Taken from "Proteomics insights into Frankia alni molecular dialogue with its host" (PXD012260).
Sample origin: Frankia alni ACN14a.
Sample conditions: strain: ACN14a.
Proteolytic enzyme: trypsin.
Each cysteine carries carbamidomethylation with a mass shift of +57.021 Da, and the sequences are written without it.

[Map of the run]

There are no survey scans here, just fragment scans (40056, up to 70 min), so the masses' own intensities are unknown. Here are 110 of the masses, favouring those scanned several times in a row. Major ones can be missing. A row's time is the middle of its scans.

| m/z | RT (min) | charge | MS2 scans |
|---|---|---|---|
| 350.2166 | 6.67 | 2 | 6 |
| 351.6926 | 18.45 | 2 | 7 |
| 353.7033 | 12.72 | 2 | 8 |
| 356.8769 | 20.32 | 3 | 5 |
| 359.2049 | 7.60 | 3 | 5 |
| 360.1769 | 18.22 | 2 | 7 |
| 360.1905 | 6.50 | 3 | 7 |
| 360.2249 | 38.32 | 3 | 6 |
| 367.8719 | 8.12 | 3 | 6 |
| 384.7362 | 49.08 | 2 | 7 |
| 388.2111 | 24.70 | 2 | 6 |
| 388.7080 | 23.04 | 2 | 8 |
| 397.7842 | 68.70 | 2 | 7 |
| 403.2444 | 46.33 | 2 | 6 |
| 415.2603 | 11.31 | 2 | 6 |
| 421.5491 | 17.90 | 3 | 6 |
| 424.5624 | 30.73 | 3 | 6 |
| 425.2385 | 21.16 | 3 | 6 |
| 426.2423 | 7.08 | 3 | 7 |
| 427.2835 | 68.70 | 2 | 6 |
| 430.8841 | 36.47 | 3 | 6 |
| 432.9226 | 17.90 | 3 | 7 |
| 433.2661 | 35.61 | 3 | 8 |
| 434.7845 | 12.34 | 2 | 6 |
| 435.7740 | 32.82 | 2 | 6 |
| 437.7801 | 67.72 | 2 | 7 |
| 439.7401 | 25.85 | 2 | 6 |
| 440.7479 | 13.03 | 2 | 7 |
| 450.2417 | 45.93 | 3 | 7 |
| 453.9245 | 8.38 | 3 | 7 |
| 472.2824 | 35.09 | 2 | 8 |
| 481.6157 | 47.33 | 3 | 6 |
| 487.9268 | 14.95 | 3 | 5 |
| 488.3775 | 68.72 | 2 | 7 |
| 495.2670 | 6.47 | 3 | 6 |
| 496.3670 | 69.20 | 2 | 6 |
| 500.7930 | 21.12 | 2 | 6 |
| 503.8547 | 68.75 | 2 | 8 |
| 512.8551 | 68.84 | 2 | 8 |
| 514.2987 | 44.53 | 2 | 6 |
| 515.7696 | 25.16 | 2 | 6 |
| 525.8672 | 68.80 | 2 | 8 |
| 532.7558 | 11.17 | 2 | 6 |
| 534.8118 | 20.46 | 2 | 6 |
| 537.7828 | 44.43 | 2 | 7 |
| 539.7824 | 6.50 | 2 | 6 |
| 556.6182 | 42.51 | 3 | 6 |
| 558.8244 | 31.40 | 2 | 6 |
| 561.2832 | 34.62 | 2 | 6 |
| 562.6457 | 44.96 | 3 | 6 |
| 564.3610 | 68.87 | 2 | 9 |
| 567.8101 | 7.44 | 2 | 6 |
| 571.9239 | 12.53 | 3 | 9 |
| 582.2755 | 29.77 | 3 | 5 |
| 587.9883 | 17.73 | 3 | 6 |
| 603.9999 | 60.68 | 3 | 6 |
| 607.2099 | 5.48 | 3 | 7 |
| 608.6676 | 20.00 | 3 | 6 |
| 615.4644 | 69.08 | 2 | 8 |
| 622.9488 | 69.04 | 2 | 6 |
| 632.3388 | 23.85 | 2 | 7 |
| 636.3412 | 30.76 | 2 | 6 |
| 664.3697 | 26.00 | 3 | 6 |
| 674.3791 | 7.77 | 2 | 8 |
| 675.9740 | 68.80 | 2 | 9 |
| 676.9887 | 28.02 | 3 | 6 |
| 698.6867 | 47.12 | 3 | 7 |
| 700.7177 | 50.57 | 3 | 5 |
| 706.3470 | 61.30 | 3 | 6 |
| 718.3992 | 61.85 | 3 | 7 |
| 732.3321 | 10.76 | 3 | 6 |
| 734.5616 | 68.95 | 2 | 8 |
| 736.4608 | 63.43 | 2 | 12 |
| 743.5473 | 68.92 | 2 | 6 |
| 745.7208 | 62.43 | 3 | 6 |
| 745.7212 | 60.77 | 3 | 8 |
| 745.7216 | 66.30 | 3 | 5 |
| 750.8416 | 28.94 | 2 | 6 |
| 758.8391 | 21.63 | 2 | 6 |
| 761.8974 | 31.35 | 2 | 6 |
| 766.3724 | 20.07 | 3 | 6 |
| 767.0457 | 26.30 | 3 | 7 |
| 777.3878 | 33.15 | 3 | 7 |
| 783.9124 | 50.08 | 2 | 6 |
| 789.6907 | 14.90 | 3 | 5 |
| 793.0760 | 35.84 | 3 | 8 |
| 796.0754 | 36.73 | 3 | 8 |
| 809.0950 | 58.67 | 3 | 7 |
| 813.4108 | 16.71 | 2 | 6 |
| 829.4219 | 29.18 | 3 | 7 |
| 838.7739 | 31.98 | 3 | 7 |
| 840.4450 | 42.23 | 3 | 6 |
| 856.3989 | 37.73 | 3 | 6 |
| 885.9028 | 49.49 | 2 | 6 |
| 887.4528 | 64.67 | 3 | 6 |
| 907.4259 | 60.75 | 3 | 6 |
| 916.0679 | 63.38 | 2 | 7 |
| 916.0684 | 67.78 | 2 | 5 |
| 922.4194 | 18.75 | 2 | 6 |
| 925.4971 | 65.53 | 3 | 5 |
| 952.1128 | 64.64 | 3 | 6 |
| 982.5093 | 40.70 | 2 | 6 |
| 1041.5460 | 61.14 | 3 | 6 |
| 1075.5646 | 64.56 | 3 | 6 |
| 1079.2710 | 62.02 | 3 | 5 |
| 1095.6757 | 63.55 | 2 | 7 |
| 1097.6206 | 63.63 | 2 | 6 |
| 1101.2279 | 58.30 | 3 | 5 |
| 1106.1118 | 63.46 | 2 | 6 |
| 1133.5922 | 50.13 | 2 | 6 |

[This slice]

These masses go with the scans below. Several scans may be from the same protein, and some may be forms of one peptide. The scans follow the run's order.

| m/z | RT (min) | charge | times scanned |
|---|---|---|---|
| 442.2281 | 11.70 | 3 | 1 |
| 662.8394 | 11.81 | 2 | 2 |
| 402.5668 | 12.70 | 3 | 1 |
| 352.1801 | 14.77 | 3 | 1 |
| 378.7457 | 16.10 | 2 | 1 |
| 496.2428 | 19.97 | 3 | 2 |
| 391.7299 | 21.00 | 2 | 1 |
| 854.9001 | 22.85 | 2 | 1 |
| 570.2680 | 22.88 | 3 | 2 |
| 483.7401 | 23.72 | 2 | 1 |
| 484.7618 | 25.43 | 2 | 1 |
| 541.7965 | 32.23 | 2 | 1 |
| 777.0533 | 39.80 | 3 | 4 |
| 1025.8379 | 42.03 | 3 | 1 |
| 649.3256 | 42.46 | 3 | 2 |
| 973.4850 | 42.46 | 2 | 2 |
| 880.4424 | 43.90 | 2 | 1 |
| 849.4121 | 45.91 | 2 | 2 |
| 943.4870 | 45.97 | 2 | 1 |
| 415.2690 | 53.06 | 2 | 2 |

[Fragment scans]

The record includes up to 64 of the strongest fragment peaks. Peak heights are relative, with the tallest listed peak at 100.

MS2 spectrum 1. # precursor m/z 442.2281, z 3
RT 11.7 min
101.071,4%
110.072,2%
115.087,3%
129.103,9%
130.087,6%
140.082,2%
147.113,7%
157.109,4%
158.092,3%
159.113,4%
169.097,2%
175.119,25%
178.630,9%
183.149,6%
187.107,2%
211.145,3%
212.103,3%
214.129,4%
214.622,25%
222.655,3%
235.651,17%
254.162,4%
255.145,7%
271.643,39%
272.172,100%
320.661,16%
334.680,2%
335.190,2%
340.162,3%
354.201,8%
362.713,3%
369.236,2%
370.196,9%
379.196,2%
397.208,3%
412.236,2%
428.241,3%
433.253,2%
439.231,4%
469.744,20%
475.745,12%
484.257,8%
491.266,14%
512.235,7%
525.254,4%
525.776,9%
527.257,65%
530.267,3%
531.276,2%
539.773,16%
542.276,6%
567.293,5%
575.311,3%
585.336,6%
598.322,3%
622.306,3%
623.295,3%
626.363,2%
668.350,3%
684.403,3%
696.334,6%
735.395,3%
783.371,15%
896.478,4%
Shortlist: {"GGRRDPIADDPR": "99%"}
From: FHA domain-containing protein (FRAAL6520, Q0RBP1)
Labelled peaks: 175.12: y1, 272.17: y2, 214.13: b4^2+, 542.28: b5, 271.64: b5^2+, 469.74: b9^2+, 527.26: b10^2+, 157.11: y1-18, 158.09: y1-17, 254.16: y2-18, 255.15: y2-17, 525.25: b5-17, 622.31: b6-17, 735.40: b7-17, 183.15: int PI-28, 211.15: int PI, 397.21: int DPIA, 512.24: int PIADD

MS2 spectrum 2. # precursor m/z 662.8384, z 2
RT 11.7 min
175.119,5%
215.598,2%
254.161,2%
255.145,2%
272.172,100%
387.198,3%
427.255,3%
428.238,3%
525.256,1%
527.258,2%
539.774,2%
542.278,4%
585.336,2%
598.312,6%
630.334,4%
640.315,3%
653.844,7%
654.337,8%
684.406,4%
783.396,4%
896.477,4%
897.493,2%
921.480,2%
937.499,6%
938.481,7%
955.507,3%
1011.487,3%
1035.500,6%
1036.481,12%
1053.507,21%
The same neutral mass as scan 1, in a different charge state and at about the same time. Recurring here: that scan's b5, b10^2+, y1 and y2.
Shortlist: {"GGRRDPIADDPR": "90%"}
From: FHA domain-containing protein (FRAAL6520, Q0RBP1)
Labelled peaks: 175.12: y1, 272.17: y2, 387.20: y3, 783.40: y7, 427.26: b4, 542.28: b5, 938.48: b9, 1053.51: b10, 527.26: b10^2+, 254.16: y2-18, 255.15: y2-17, 525.26: b5-17, 1035.50: b10-18, 1036.48: b10-17, 428.24: int RRD

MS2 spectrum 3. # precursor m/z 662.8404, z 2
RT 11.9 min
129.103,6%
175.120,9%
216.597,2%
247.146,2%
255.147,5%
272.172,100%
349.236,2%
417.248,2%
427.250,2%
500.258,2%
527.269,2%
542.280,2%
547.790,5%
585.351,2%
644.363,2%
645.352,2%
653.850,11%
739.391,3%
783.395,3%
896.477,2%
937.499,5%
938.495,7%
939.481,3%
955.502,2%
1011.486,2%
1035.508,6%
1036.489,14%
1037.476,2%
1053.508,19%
The same neutral mass as scan 1, at another charge and at about the same time. Recurring here: that scan's b5, y1 and y2.
Shortlist: {"GGRRDPIADDPR": "90%"}
From: FHA domain-containing protein (FRAAL6520, Q0RBP1)
Labelled peaks: 175.12: y1, 272.17: y2, 783.40: y7, 427.25: b4, 542.28: b5, 938.50: b9, 1053.51: b10, 255.15: y2-17, 1035.51: b10-18, 1036.49: b10-17

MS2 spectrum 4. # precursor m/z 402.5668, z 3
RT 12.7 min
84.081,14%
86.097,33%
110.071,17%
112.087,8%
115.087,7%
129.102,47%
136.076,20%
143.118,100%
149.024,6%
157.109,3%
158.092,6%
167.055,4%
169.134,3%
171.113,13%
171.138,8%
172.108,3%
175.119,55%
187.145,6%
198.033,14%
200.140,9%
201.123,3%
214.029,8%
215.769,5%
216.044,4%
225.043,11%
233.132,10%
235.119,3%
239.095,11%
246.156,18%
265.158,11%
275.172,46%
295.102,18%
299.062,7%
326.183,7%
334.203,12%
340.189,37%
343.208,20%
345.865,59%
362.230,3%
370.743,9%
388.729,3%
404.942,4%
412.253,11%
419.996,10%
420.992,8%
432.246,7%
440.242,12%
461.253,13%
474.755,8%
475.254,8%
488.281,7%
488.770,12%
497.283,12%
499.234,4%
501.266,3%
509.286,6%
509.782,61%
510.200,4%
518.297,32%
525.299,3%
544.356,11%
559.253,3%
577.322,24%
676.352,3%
Shortlist: {"GLPDRPARPAR": "99%"}
From: non-specific serine/threonine protein kinase (FRAAL2647, Q0RMF8)
Labelled peaks: 175.12: y1, 246.16: y2, 343.21: y3, 172.11: y3^2+, 334.20: y6^2+, 412.25: y7^2+, 518.30: y9^2+, 345.87: y9^3+, 171.11: b2, 432.25: b8^2+, 157.11: y1-18, 158.09: y1-17, 326.18: y3-17, 461.25: y8-17^2+, 509.29: y9-18^2+, 509.78: y9-17^2+, 143.12: a2, 86.10: imm(L/I), 112.09: imm(R-17)

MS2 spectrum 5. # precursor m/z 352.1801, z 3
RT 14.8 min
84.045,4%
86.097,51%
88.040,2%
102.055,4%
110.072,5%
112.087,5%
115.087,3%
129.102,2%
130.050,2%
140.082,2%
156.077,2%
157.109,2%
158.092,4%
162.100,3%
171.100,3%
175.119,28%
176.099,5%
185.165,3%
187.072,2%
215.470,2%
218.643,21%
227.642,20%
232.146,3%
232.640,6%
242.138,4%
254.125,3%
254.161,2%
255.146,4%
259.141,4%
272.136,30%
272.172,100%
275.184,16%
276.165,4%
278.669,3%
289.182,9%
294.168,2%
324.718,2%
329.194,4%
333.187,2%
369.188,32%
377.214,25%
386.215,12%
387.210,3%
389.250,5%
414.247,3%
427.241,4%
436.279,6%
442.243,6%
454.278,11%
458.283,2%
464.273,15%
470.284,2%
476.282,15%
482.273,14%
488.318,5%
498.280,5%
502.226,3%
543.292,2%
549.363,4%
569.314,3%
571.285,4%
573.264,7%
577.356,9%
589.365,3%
Relative to scan 2, this peptide measures about 270.14 Da lighter. Shared peaks include that scan's y1 and y2. Moved by the same mass: scan 2's b5 to 272.14 (b2 here).
Shortlist: {"RDPIADDPR": "99%"}
From: FHA domain-containing protein (FRAAL6520, Q0RBP1)
Labelled peaks: 175.12: y1, 272.17: y2, 502.23: y4, 573.26: y5, 272.14: b2, 369.19: b3, 482.27: b4, 157.11: y1-18, 158.09: y1-17, 254.16: y2-18, 255.15: y2-17, 254.13: b2-18, 454.28: a4, 187.07: int AD, 86.10: imm(L/I), 88.04: imm(D), 112.09: imm(R-17)
Further peaks fit a co-eluting peptide: HRGILVTTR [z=3] - 276.17: y2, 294.17: b2, 377.21: y3, 464.27: b4, 476.28: y4, 577.36: b5, 589.37: y5

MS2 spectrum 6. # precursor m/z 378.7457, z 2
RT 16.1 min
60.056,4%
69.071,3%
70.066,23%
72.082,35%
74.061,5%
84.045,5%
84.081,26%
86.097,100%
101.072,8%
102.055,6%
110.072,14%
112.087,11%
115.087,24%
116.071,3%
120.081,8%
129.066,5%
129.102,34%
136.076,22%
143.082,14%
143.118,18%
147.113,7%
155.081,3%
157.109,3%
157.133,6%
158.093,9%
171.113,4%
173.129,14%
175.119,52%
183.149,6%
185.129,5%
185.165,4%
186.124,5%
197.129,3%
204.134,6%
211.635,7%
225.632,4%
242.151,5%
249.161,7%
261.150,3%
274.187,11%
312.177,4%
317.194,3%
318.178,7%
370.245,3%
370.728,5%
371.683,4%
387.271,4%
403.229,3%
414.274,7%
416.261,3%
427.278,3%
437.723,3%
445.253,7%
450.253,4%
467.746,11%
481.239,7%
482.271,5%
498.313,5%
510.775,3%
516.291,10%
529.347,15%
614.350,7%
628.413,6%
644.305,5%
Shortlist: {"RAAAIVR": "35%"}
From: Peptide deformylase (def, Q0RBP8), if the peptide is right
Labelled peaks: 175.12: y1, 274.19: y2, 387.27: y3, 529.35: y5, 157.11: y1-18, 158.09: y1-17, 370.25: y3-17, 72.08: imm(V), 86.10: imm(L/I), 112.09: imm(R-17)

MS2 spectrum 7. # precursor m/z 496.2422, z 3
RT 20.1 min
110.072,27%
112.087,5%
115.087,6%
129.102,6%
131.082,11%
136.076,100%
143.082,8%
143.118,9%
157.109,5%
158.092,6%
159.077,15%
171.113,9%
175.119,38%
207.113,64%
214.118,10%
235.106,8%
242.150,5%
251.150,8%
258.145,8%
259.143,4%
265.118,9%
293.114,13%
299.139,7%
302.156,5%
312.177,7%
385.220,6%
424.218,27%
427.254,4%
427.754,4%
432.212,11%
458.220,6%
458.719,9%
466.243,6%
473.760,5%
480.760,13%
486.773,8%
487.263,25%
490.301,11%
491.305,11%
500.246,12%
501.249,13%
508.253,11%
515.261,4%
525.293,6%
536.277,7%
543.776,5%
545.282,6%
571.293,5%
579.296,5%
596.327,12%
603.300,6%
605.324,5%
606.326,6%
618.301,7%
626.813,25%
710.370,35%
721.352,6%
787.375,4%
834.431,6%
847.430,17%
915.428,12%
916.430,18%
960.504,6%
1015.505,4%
Shortlist: {"AYYELHNANVHR": "99%"}
From: Cysteine desulfurase (csdB, Q0RH33)
Labelled peaks: 175.12: y1, 312.18: y2, 525.29: y4, 596.33: y5, 710.37: y6, 847.43: y7, 424.22: y7^2+, 960.50: y8, 480.76: y8^2+, 545.28: y9^2+, 626.81: y10^2+, 235.11: b2, 157.11: y1-18, 158.09: y1-17, 579.30: y5-17, 536.28: y9-18^2+, 618.30: y10-17^2+, 207.11: a2, 214.12: int NV, 251.15: int LH, 265.12: int YE-28, 293.11: int YE, 110.07: imm(H), 112.09: imm(R-17), 136.08: imm(Y)

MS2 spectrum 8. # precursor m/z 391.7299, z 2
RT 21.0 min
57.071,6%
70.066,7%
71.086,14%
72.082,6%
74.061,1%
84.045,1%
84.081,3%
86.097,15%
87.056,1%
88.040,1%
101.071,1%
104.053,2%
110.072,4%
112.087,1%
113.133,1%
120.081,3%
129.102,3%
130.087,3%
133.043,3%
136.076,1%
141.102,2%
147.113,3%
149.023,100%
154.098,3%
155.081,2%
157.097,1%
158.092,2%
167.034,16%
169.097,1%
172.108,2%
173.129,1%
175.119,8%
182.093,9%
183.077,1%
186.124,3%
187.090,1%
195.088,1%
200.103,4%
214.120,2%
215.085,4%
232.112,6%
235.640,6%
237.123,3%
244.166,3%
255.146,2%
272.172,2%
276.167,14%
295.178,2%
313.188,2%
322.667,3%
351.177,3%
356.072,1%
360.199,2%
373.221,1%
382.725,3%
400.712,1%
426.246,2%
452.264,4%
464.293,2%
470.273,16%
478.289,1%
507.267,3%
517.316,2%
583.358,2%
Shortlist: {"QAIPTPR": "99%"}
From: Methyltransferase type 12 (FRAAL1908, Q0RPH5)
Labelled peaks: 175.12: y1, 272.17: y2, 373.22: y3, 470.27: y4, 235.64: y4^2+, 583.36: y5, 200.10: b2, 313.19: b3, 158.09: y1-17, 255.15: y2-17, 452.26: y4-18, 182.09: b2-18, 183.08: b2-17, 295.18: b3-18, 101.07: a1, 172.11: a2, 382.73: p-18^2+, 70.07: imm(P), 74.06: imm(T), 84.05: imm(Q-17), 86.10: imm(L/I), 112.09: imm(R-17)

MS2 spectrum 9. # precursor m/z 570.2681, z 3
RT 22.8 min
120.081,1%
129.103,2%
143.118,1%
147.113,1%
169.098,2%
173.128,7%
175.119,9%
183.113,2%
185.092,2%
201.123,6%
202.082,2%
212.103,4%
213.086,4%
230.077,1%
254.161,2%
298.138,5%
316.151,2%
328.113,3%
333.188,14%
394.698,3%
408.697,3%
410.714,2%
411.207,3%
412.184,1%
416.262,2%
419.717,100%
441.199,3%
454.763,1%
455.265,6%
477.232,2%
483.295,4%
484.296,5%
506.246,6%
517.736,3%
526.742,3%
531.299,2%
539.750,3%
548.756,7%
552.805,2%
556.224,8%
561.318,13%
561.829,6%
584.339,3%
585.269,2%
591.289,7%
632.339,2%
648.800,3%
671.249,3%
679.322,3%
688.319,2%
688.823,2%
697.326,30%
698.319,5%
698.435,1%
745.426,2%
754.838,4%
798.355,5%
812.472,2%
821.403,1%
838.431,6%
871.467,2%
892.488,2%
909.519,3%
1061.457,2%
Shortlist: {"LSDPDLDDPRHDTGR": "99%"}
From: FHA domain-containing protein (FRAAL6520, Q0RBP1)
Labelled peaks: 175.12: y1, 333.19: y3, 585.27: y5, 838.43: y7, 419.72: y7^2+, 477.23: y8^2+, 591.29: y10^2+, 648.80: y11^2+, 697.33: y12^2+, 754.84: y13^2+, 798.36: y14^2+, 201.12: b2, 316.15: b3, 821.40: y7-17, 410.71: y7-18^2+, 411.21: y7-17^2+, 688.32: y12-18^2+, 183.11: b2-18, 298.14: b3-18, 173.13: a2, 185.09: int DP-28, 213.09: int DP, 254.16: int PR, 328.11: int DPD, 441.20: int DPDL, 506.25: int DPRH, 556.22: int PDLDD, 688.82: y12-18^2+ isotope

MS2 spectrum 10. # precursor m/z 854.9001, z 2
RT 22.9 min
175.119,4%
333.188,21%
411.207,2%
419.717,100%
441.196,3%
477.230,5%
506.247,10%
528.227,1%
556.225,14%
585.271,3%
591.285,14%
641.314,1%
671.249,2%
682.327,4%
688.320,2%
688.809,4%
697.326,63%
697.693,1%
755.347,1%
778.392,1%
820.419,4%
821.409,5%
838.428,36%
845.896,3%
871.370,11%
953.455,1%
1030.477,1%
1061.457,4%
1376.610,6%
The same neutral mass as scan 9, at another charge and at about the same time. Recurring here: scan 9's y1, y3, y5, y7, y7^2+, y8^2+, y10^2+ and y12^2+.
Shortlist: {"LSDPDLDDPRHDTGR": "99%"}
From: FHA domain-containing protein (FRAAL6520, Q0RBP1)
Labelled peaks: 175.12: y1, 333.19: y3, 585.27: y5, 838.43: y7, 419.72: y7^2+, 953.46: y8, 477.23: y8^2+, 591.29: y10^2+, 697.33: y12^2+, 528.23: b5, 641.31: b6, 871.37: b8, 1376.61: b12, 688.81: b12^2+, 820.42: y7-18, 821.41: y7-17, 411.21: y7-17^2+, 688.32: y12-18^2+, 845.90: p-18^2+, 441.20: int DPDL, 506.25: int DPRH, 556.23: int PDLDD

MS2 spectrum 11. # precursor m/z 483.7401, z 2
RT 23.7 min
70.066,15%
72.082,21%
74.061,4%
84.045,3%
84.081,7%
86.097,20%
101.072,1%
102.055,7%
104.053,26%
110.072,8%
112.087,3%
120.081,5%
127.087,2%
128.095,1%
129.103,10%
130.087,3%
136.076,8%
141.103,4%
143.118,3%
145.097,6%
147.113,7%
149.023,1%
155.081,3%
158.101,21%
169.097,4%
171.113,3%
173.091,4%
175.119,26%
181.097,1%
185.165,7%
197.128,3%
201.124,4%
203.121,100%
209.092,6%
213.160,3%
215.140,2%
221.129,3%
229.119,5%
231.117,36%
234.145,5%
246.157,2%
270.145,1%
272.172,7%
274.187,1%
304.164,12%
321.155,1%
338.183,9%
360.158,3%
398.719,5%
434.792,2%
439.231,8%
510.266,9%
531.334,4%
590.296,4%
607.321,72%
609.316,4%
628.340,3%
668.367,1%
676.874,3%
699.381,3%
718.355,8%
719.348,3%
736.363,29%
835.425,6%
Shortlist: {"MVEPATYR": "99%"}
From: Methyltransferase type 12 (FRAAL1908, Q0RPH5)
Labelled peaks: 175.12: y1, 338.18: y2, 439.23: y3, 510.27: y4, 607.32: y5, 304.16: y5^2+, 736.36: y6, 835.43: y7, 231.12: b2, 360.16: b3, 321.16: y2-17, 590.30: y5-17, 718.36: y6-18, 203.12: a2, 141.10: int PA-28, 145.10: int AT-28, 155.08: int AT-18, 169.10: int PA, 173.09: int AT, 201.12: int VE-28, 229.12: int VE, 270.15: int PAT, 70.07: imm(P), 72.08: imm(V), 74.06: imm(T), 84.05: imm(E-18), 102.06: imm(E), 104.05: imm(M), 112.09: imm(R-17), 136.08: imm(Y)

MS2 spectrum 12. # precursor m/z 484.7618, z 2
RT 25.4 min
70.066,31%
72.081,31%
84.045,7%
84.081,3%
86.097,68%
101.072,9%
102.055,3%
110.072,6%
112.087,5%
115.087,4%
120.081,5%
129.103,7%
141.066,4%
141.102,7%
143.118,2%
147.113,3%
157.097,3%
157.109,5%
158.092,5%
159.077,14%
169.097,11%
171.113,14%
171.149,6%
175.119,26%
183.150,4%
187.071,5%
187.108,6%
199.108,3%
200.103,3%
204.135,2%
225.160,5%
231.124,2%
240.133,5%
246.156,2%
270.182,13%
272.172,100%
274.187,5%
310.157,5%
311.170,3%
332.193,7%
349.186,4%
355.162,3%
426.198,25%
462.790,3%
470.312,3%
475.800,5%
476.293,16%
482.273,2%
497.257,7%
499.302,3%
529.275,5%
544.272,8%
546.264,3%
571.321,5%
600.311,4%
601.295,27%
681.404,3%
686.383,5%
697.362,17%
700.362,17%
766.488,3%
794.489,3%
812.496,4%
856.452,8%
Shortlist: {"TGLPAAADPR": "99%"}
From: Methyltransferase type 12 (FRAAL1908, Q0RPH5)
Labelled peaks: 175.12: y1, 272.17: y2, 529.28: y5, 600.31: y6, 349.19: y7^2+, 159.08: b2, 157.11: y1-18, 158.09: y1-17, 141.07: b2-18, 141.10: int PA-28, 143.12: int GL-28, 169.10: int PA, 171.11: int GL, 187.07: int AD, 240.13: int PAA, 311.17: int PAAA, 355.16: int AADP, 426.20: int PAAAD, 70.07: imm(P), 86.10: imm(L/I), 112.09: imm(R-17)

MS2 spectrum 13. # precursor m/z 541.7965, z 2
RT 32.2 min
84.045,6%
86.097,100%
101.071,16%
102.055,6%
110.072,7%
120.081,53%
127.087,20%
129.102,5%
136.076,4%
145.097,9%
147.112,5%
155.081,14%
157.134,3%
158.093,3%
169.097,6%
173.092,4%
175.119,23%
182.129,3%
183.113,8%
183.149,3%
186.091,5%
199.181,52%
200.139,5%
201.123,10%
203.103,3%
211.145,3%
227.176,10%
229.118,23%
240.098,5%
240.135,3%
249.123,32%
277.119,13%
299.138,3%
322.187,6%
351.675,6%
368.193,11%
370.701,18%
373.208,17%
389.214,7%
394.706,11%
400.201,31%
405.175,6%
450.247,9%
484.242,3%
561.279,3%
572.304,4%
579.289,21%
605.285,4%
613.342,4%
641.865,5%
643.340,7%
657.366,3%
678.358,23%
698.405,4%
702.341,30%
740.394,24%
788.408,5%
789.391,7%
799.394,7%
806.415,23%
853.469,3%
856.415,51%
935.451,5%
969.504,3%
Shortlist: {"IIGPPTDVDR": "99%"}
From: Cysteine desulfurase (csdB, Q0RH33)
Labelled peaks: 175.12: y1, 389.21: y3, 605.29: y5, 702.34: y6, 351.68: y6^2+, 799.39: y7, 400.20: y7^2+, 856.42: y8, 969.50: y9, 227.18: b2, 158.09: y1-17, 199.18: a2, 86.10: imm(L/I)

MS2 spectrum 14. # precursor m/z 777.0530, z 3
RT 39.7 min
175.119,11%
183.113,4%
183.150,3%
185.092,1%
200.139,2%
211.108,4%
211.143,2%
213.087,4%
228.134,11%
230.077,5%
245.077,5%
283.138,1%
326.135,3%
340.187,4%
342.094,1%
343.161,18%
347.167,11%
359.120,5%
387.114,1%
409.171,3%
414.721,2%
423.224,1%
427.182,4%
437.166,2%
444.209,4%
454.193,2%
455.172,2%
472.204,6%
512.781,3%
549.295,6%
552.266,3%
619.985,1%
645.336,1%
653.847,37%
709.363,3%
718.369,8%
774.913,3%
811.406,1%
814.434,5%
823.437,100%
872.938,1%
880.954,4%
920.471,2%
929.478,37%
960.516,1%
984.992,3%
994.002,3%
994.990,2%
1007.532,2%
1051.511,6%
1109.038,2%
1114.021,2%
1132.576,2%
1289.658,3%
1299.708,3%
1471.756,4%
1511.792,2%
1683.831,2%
Shortlist: {"LNDEPDPIEPGQPVPLRDGDR": "99%"}
From: FHA domain-containing protein (FRAAL6520, Q0RBP1)
Labelled peaks: 175.12: y1, 347.17: y3, 414.72: y7^2+, 512.78: y9^2+, 653.85: y12^2+, 718.37: y13^2+, 774.91: y14^2+, 823.44: y15^2+, 880.95: y16^2+, 929.48: y17^2+, 994.00: y18^2+, 1051.51: y19^2+, 228.13: b2, 343.16: b3, 472.20: b4, 811.41: y7-17, 1007.53: y9-17, 1289.66: y12-17, 645.34: y12-17^2+, 709.36: y13-18^2+, 814.43: y15-18^2+, 920.47: y17-18^2+, 984.99: y18-18^2+, 211.11: b2-17, 326.14: b3-17, 454.19: b4-18, 200.14: a2, 444.21: a4, 183.15: int PI-28, 185.09: int PD-28, 211.14: int PI, 213.09: int PD, 230.08: int ND, 245.08: int DE, 283.14: int PGQ, 340.19: int PIE, 359.12: int NDE, 423.22: int PDPI, 552.27: int PDPIE

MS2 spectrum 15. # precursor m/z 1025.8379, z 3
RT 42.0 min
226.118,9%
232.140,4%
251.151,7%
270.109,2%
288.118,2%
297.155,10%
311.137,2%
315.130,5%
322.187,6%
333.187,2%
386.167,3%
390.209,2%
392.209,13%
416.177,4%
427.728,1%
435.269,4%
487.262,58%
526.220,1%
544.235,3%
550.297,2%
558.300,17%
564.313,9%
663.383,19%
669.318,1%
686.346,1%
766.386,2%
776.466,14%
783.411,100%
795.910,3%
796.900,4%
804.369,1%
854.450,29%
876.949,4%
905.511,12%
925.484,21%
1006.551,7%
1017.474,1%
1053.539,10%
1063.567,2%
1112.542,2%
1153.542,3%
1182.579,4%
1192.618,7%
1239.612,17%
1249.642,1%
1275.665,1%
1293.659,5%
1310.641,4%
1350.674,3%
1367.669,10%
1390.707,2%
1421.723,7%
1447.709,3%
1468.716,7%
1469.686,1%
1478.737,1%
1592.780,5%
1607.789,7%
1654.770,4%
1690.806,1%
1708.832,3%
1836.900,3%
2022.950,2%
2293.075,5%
Shortlist: {"LHALEVIETGETGAGETGAGEQAAPQAPGTGR": "99%"}
From: Methyltransferase type 12 (FRAAL1908, Q0RPH5)
Labelled peaks: 232.14: y2, 333.19: y3, 390.21: y4, 487.26: y5, 558.30: y6, 686.35: y7, 783.41: y8, 392.21: y8^2+, 854.45: y9, 427.73: y9^2+, 925.48: y10, 1053.54: y11, 1182.58: y12, 1239.61: y13, 1310.64: y14, 1367.67: y15, 1468.72: y16, 1654.77: y18, 251.15: b2, 322.19: b3, 435.27: b4, 564.31: b5, 663.38: b6, 776.47: b7, 905.51: b8, 1006.55: b9, 1063.57: b10, 1192.62: b11, 1293.66: b12, 1350.67: b13, 1421.72: b14, 1478.74: b15, 1607.79: b16, 1708.83: b17, 1836.90: b19, 2022.95: b21, 2293.08: b24, 766.39: y8-17, 1275.67: b12-18, 1690.81: b17-18, 226.12: int PQ, 270.11: int ETG-18, 288.12: int ETG, 297.16: int APQ, 315.13: int GEQ, 386.17: int AGEQ

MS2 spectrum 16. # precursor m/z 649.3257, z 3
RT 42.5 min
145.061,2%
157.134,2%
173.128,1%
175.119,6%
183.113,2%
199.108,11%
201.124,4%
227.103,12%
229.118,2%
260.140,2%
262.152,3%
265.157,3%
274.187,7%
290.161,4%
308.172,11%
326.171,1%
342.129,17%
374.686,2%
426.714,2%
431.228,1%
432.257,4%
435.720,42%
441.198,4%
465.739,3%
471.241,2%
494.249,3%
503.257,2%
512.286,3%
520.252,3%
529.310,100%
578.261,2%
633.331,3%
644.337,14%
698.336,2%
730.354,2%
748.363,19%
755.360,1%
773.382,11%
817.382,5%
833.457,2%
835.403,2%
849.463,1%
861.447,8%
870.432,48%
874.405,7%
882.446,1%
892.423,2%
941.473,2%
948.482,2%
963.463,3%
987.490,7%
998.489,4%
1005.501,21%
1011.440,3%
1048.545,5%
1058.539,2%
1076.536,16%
Shortlist: {"GIHPDIDLSGAPEDPGISR": "99%"}
From: FHA domain-containing protein (FRAAL6520, Q0RBP1)
Labelled peaks: 175.12: y1, 262.15: y2, 432.26: y4, 529.31: y5, 265.16: y5^2+, 644.34: y6, 773.38: y7, 870.43: y8, 435.72: y8^2+, 941.47: y9, 471.24: y9^2+, 998.49: y10, 308.17: b3, 520.25: b5, 633.33: b6, 748.36: b7, 374.69: b7^2+, 861.45: b8, 431.23: b8^2+, 948.48: b9, 1005.50: b10, 503.26: b10^2+, 1076.54: b11, 512.29: y5-17, 426.71: y8-18^2+, 290.16: b3-18, 730.35: b7-18, 465.74: b9-18^2+, 987.49: b10-18, 494.25: b10-18^2+, 833.46: a8, 1048.55: a11, 145.06: int SG, 173.13: int LS-28, 183.11: int LS-18, 199.11: int PE-28, 201.12: int LS, 227.10: int PE, 229.12: int DI, 326.17: int PDI, 342.13: int PED, 441.20: int PDID

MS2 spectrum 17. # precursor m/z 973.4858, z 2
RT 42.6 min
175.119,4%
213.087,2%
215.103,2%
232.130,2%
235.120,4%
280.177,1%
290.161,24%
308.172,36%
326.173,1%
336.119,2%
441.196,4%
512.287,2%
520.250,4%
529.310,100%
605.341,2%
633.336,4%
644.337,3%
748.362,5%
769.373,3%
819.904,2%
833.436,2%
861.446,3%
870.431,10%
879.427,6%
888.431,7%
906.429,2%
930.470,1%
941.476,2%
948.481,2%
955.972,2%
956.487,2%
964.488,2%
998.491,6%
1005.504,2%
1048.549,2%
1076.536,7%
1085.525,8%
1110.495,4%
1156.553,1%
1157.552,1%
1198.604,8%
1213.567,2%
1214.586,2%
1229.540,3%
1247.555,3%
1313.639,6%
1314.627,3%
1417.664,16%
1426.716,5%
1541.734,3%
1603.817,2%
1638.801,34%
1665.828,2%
Same neutral mass as scan 16, in a different charge state and at about the same time. Recurring here: scan 16's b10, b11, y1, y5, y6, y8, y9 and y10.
Shortlist: {"GIHPDIDLSGAPEDPGISR": "99%"}
From: FHA domain-containing protein (FRAAL6520, Q0RBP1)
Labelled peaks: 175.12: y1, 529.31: y5, 644.34: y6, 870.43: y8, 941.48: y9, 998.49: y10, 1085.53: y11, 1198.60: y12, 1313.64: y13, 1426.72: y14, 1541.73: y15, 1638.80: y16, 819.90: y16^2+, 888.43: y17^2+, 308.17: b3, 520.25: b5, 633.34: b6, 748.36: b7, 861.45: b8, 948.48: b9, 1005.50: b10, 1076.54: b11, 1417.66: b14, 512.29: y5-17, 879.43: y17-18^2+, 290.16: b3-18, 930.47: b9-18, 280.18: a3, 605.34: a6, 1048.55: a11, 964.49: p-18^2+, 213.09: int PD, 235.12: int HP, 326.17: int PDI, 441.20: int PDID

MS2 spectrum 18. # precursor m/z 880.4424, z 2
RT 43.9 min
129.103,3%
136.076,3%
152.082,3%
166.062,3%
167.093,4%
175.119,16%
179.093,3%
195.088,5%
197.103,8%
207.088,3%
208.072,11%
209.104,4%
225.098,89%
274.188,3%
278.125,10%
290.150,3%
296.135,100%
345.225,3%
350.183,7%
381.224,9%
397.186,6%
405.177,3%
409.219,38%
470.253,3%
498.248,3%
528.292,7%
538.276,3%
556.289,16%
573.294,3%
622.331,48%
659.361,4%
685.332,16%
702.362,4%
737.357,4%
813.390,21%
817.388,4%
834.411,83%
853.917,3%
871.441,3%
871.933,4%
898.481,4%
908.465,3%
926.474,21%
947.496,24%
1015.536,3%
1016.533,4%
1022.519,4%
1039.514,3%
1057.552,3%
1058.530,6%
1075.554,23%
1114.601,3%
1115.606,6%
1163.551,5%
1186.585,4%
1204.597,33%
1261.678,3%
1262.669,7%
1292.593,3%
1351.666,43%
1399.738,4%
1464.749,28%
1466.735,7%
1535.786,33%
Shortlist: {"SHALFEQLPDGGYAVR": "99%"}
From: FHA domain-containing protein (FRAAL6520, Q0RBP1)
Labelled peaks: 175.12: y1, 274.19: y2, 345.23: y3, 622.33: y6, 737.36: y7, 834.41: y8, 947.50: y9, 1075.55: y10, 538.28: y10^2+, 1204.60: y11, 1351.67: y12, 1464.75: y13, 1535.79: y14, 225.10: b2, 296.14: b3, 409.22: b4, 556.29: b5, 685.33: b6, 813.39: b7, 926.47: b8, 817.39: y8-17, 1057.55: y10-18, 1058.53: y10-17, 1186.59: y11-18, 207.09: b2-18, 278.13: b3-18, 908.47: b8-18, 197.10: a2, 381.22: a4, 528.29: a5, 898.48: a8, 871.44: p-18^2+, 871.93: p-17^2+, 209.10: int HA, 405.18: int FEQ, 136.08: imm(Y)

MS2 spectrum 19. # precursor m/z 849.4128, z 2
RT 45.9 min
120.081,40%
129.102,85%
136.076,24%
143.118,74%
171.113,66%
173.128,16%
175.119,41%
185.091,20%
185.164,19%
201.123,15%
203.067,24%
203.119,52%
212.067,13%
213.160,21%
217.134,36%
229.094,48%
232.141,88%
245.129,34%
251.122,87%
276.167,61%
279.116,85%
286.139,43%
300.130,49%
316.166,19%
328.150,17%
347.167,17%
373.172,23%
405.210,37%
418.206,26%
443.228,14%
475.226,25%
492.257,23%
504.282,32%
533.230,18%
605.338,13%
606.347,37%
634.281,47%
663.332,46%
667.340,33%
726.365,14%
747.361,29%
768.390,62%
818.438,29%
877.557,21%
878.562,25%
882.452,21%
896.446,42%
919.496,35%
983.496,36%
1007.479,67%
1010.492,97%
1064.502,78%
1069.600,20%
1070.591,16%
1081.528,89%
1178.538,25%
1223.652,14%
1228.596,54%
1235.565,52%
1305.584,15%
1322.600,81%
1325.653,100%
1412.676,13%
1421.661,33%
Shortlist: {"GLDSPFANQTYVETR": "99%"}
From: non-specific serine/threonine protein kinase (FRAAL2647, Q0RMF8)
Labelled peaks: 175.12: y1, 276.17: y2, 405.21: y3, 504.28: y4, 667.34: y5, 768.39: y6, 896.45: y7, 1010.49: y8, 1081.53: y9, 1228.60: y10, 1325.65: y11, 663.33: y11^2+, 1412.68: y12, 171.11: b2, 286.14: b3, 373.17: b4, 1064.50: y9-17, 143.12: a2, 185.09: int SP, 203.07: int DS, 217.13: int PF-28, 245.13: int PF, 316.17: int PFA, 120.08: imm(F), 136.08: imm(Y)

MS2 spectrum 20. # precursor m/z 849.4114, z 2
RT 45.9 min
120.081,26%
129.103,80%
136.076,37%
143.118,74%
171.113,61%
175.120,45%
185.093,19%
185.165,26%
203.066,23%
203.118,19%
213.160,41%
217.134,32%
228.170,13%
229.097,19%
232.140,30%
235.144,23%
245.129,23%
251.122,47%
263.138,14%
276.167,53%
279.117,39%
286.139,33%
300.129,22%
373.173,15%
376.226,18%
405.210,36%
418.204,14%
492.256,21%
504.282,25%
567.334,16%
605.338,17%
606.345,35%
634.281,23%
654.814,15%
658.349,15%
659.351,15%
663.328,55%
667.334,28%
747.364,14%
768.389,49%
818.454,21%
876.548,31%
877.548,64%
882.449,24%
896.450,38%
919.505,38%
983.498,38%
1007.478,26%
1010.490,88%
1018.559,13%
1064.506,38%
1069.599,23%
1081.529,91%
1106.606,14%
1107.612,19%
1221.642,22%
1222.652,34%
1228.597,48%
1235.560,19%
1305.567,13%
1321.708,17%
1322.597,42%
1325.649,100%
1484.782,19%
Same precursor as scan 19 and at about the same time. Shared peaks include scan 19's y4, y6, y7, y8, y9, y10, y11 and y11^2+.
Shortlist: {"GLDSPFANQTYVETR": "99%"}
From: non-specific serine/threonine protein kinase (FRAAL2647, Q0RMF8)
Labelled peaks: 175.12: y1, 276.17: y2, 405.21: y3, 504.28: y4, 768.39: y6, 896.45: y7, 1010.49: y8, 1081.53: y9, 1228.60: y10, 1325.65: y11, 663.33: y11^2+, 171.11: b2, 286.14: b3, 373.17: b4, 1064.51: y9-17, 654.81: y11-17^2+, 143.12: a2, 185.09: int SP, 203.07: int DS, 217.13: int PF-28, 235.14: int YV-28, 245.13: int PF, 263.14: int YV, 120.08: imm(F), 136.08: imm(Y)

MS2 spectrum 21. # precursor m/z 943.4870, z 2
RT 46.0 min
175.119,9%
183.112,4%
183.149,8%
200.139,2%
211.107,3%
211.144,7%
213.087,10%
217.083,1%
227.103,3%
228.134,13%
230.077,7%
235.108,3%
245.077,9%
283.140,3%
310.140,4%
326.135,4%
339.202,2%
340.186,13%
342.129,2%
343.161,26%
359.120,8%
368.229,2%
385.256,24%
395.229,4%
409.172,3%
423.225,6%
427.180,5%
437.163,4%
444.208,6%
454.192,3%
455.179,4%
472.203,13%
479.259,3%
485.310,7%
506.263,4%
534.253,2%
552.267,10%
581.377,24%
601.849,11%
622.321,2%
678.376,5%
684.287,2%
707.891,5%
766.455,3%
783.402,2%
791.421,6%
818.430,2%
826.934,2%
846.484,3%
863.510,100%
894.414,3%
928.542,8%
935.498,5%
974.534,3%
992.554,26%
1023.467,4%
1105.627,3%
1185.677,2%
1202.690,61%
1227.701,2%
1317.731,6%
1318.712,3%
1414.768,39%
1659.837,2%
Relative to scan 14, the neutral mass is about 443.18 Da lighter. The peaks in common include that scan's b2, b3, b4 and y1. Shifted by that mass, divided by the ion's charge: scan 14's y15^2+ to 601.85 (y11^2+ here), y17^2+ to 707.89 (y13^2+ here).
Shortlist: {"LNDEPDPIEPGQPVPLR": "99%"}
From: FHA domain-containing protein (FRAAL6520, Q0RBP1)
Labelled peaks: 175.12: y1, 385.26: y3, 581.38: y5, 766.46: y7, 863.51: y8, 992.55: y9, 1105.63: y10, 1202.69: y11, 601.85: y11^2+, 1414.77: y13, 707.89: y13^2+, 228.13: b2, 343.16: b3, 472.20: b4, 684.29: b6, 894.41: b8, 1023.47: b9, 368.23: y3-17, 846.48: y8-17, 974.53: y9-18, 211.11: b2-17, 326.14: b3-17, 454.19: b4-18, 455.18: b4-17, 200.14: a2, 444.21: a4, 183.15: int PI-28, 211.14: int PI, 213.09: int PD, 217.08: int DE-28, 227.10: int EP, 230.08: int ND, 245.08: int DE, 283.14: int PGQ, 310.14: int PDP, 340.19: int PIE, 342.13: int DEP, 359.12: int NDE, 423.23: int PDPI, 479.26: int PGQPV, 552.27: int PDPIE, 622.32: int PIEPGQ

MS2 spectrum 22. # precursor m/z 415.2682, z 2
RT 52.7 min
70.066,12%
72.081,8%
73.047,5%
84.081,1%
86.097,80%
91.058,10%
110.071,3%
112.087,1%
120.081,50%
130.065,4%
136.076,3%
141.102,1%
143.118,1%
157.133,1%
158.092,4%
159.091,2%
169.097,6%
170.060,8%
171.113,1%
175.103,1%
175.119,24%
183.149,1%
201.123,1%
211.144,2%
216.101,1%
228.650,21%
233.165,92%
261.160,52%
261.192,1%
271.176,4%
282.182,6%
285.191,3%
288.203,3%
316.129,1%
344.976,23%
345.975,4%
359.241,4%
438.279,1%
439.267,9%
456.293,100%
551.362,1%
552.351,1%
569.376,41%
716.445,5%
Shortlist: {"LFLPALR": "99%"}
From: Methyltransferase type 12 (FRAAL1908, Q0RPH5)
Labelled peaks: 175.12: y1, 288.20: y2, 359.24: y3, 456.29: y4, 228.65: y4^2+, 569.38: y5, 285.19: y5^2+, 716.45: y6, 261.16: b2, 158.09: y1-17, 271.18: y2-17, 438.28: y4-18, 439.27: y4-17, 552.35: y5-17, 233.17: a2, 141.10: int PA-28, 169.10: int PA, 183.15: int LP-28, 211.14: int LP, 282.18: int LPA, 70.07: imm(P), 86.10: imm(L/I), 112.09: imm(R-17), 120.08: imm(F)

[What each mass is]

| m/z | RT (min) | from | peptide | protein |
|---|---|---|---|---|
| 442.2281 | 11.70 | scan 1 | GGRRDPIADDPR | FHA domain-containing protein (Q0RBP1) |
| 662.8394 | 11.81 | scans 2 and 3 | GGRRDPIADDPR | FHA domain-containing protein (Q0RBP1) |
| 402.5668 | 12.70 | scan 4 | GLPDRPARPAR | non-specific serine/threonine protein kinase (Q0RMF8) |
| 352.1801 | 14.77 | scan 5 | RDPIADDPR | FHA domain-containing protein (Q0RBP1) |
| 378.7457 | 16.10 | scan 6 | RAAAIVR (only a guess) | def, if the peptide is right |
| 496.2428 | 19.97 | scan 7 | AYYELHNANVHR | csdB |
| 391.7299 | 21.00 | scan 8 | QAIPTPR | Methyltransferase type 12 (Q0RPH5) |
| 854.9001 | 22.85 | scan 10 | LSDPDLDDPRHDTGR | FHA domain-containing protein (Q0RBP1) |
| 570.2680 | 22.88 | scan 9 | LSDPDLDDPRHDTGR | FHA domain-containing protein (Q0RBP1) |
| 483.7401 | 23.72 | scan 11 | MVEPATYR | Methyltransferase type 12 (Q0RPH5) |
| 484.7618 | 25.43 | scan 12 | TGLPAAADPR | Methyltransferase type 12 (Q0RPH5) |
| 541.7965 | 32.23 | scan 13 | IIGPPTDVDR | csdB |
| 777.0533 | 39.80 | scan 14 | LNDEPDPIEPGQPVPLRDGDR | FHA domain-containing protein (Q0RBP1) |
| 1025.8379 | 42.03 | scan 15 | LHALEVIETGETGAGETGAGEQAAPQAPGTGR | Methyltransferase type 12 (Q0RPH5) |
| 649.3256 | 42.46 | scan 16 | GIHPDIDLSGAPEDPGISR | FHA domain-containing protein (Q0RBP1) |
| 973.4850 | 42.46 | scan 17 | GIHPDIDLSGAPEDPGISR | FHA domain-containing protein (Q0RBP1) |
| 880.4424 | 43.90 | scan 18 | SHALFEQLPDGGYAVR | FHA domain-containing protein (Q0RBP1) |
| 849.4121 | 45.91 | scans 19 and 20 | GLDSPFANQTYVETR | non-specific serine/threonine protein kinase (Q0RMF8) |
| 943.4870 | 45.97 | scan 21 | LNDEPDPIEPGQPVPLR | FHA domain-containing protein (Q0RBP1) |
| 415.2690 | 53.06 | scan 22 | LFLPALR | Methyltransferase type 12 (Q0RPH5) |

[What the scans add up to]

- Scans 1, 2, 3, 5, 9, 10, 14, 16, 17, 18 and 21: 7 peptides of FHA domain-containing protein (FRAAL6520, Q0RBP1). These scans cover residues 346-372, 436-470 and 480-500 of its 514 residues.
- Scans 4, 19 and 20: 2 peptides of non-specific serine/threonine protein kinase (FRAAL2647, Q0RMF8). These scans cover residues 188-198 and 777-791 of its 1286 residues.
- Scans 7 and 13: 2 peptides of Cysteine desulfurase (csdB, Q0RH33). These scans cover residues 67-78 and 356-365 of its 446 residues.
- Scans 8, 11, 12, 15 and 22: 5 peptides of Methyltransferase type 12 (FRAAL1908, Q0RPH5). These scans cover residues 17-48, 100-107, 131-140, 204-210 and 421-427 of its 655 residues.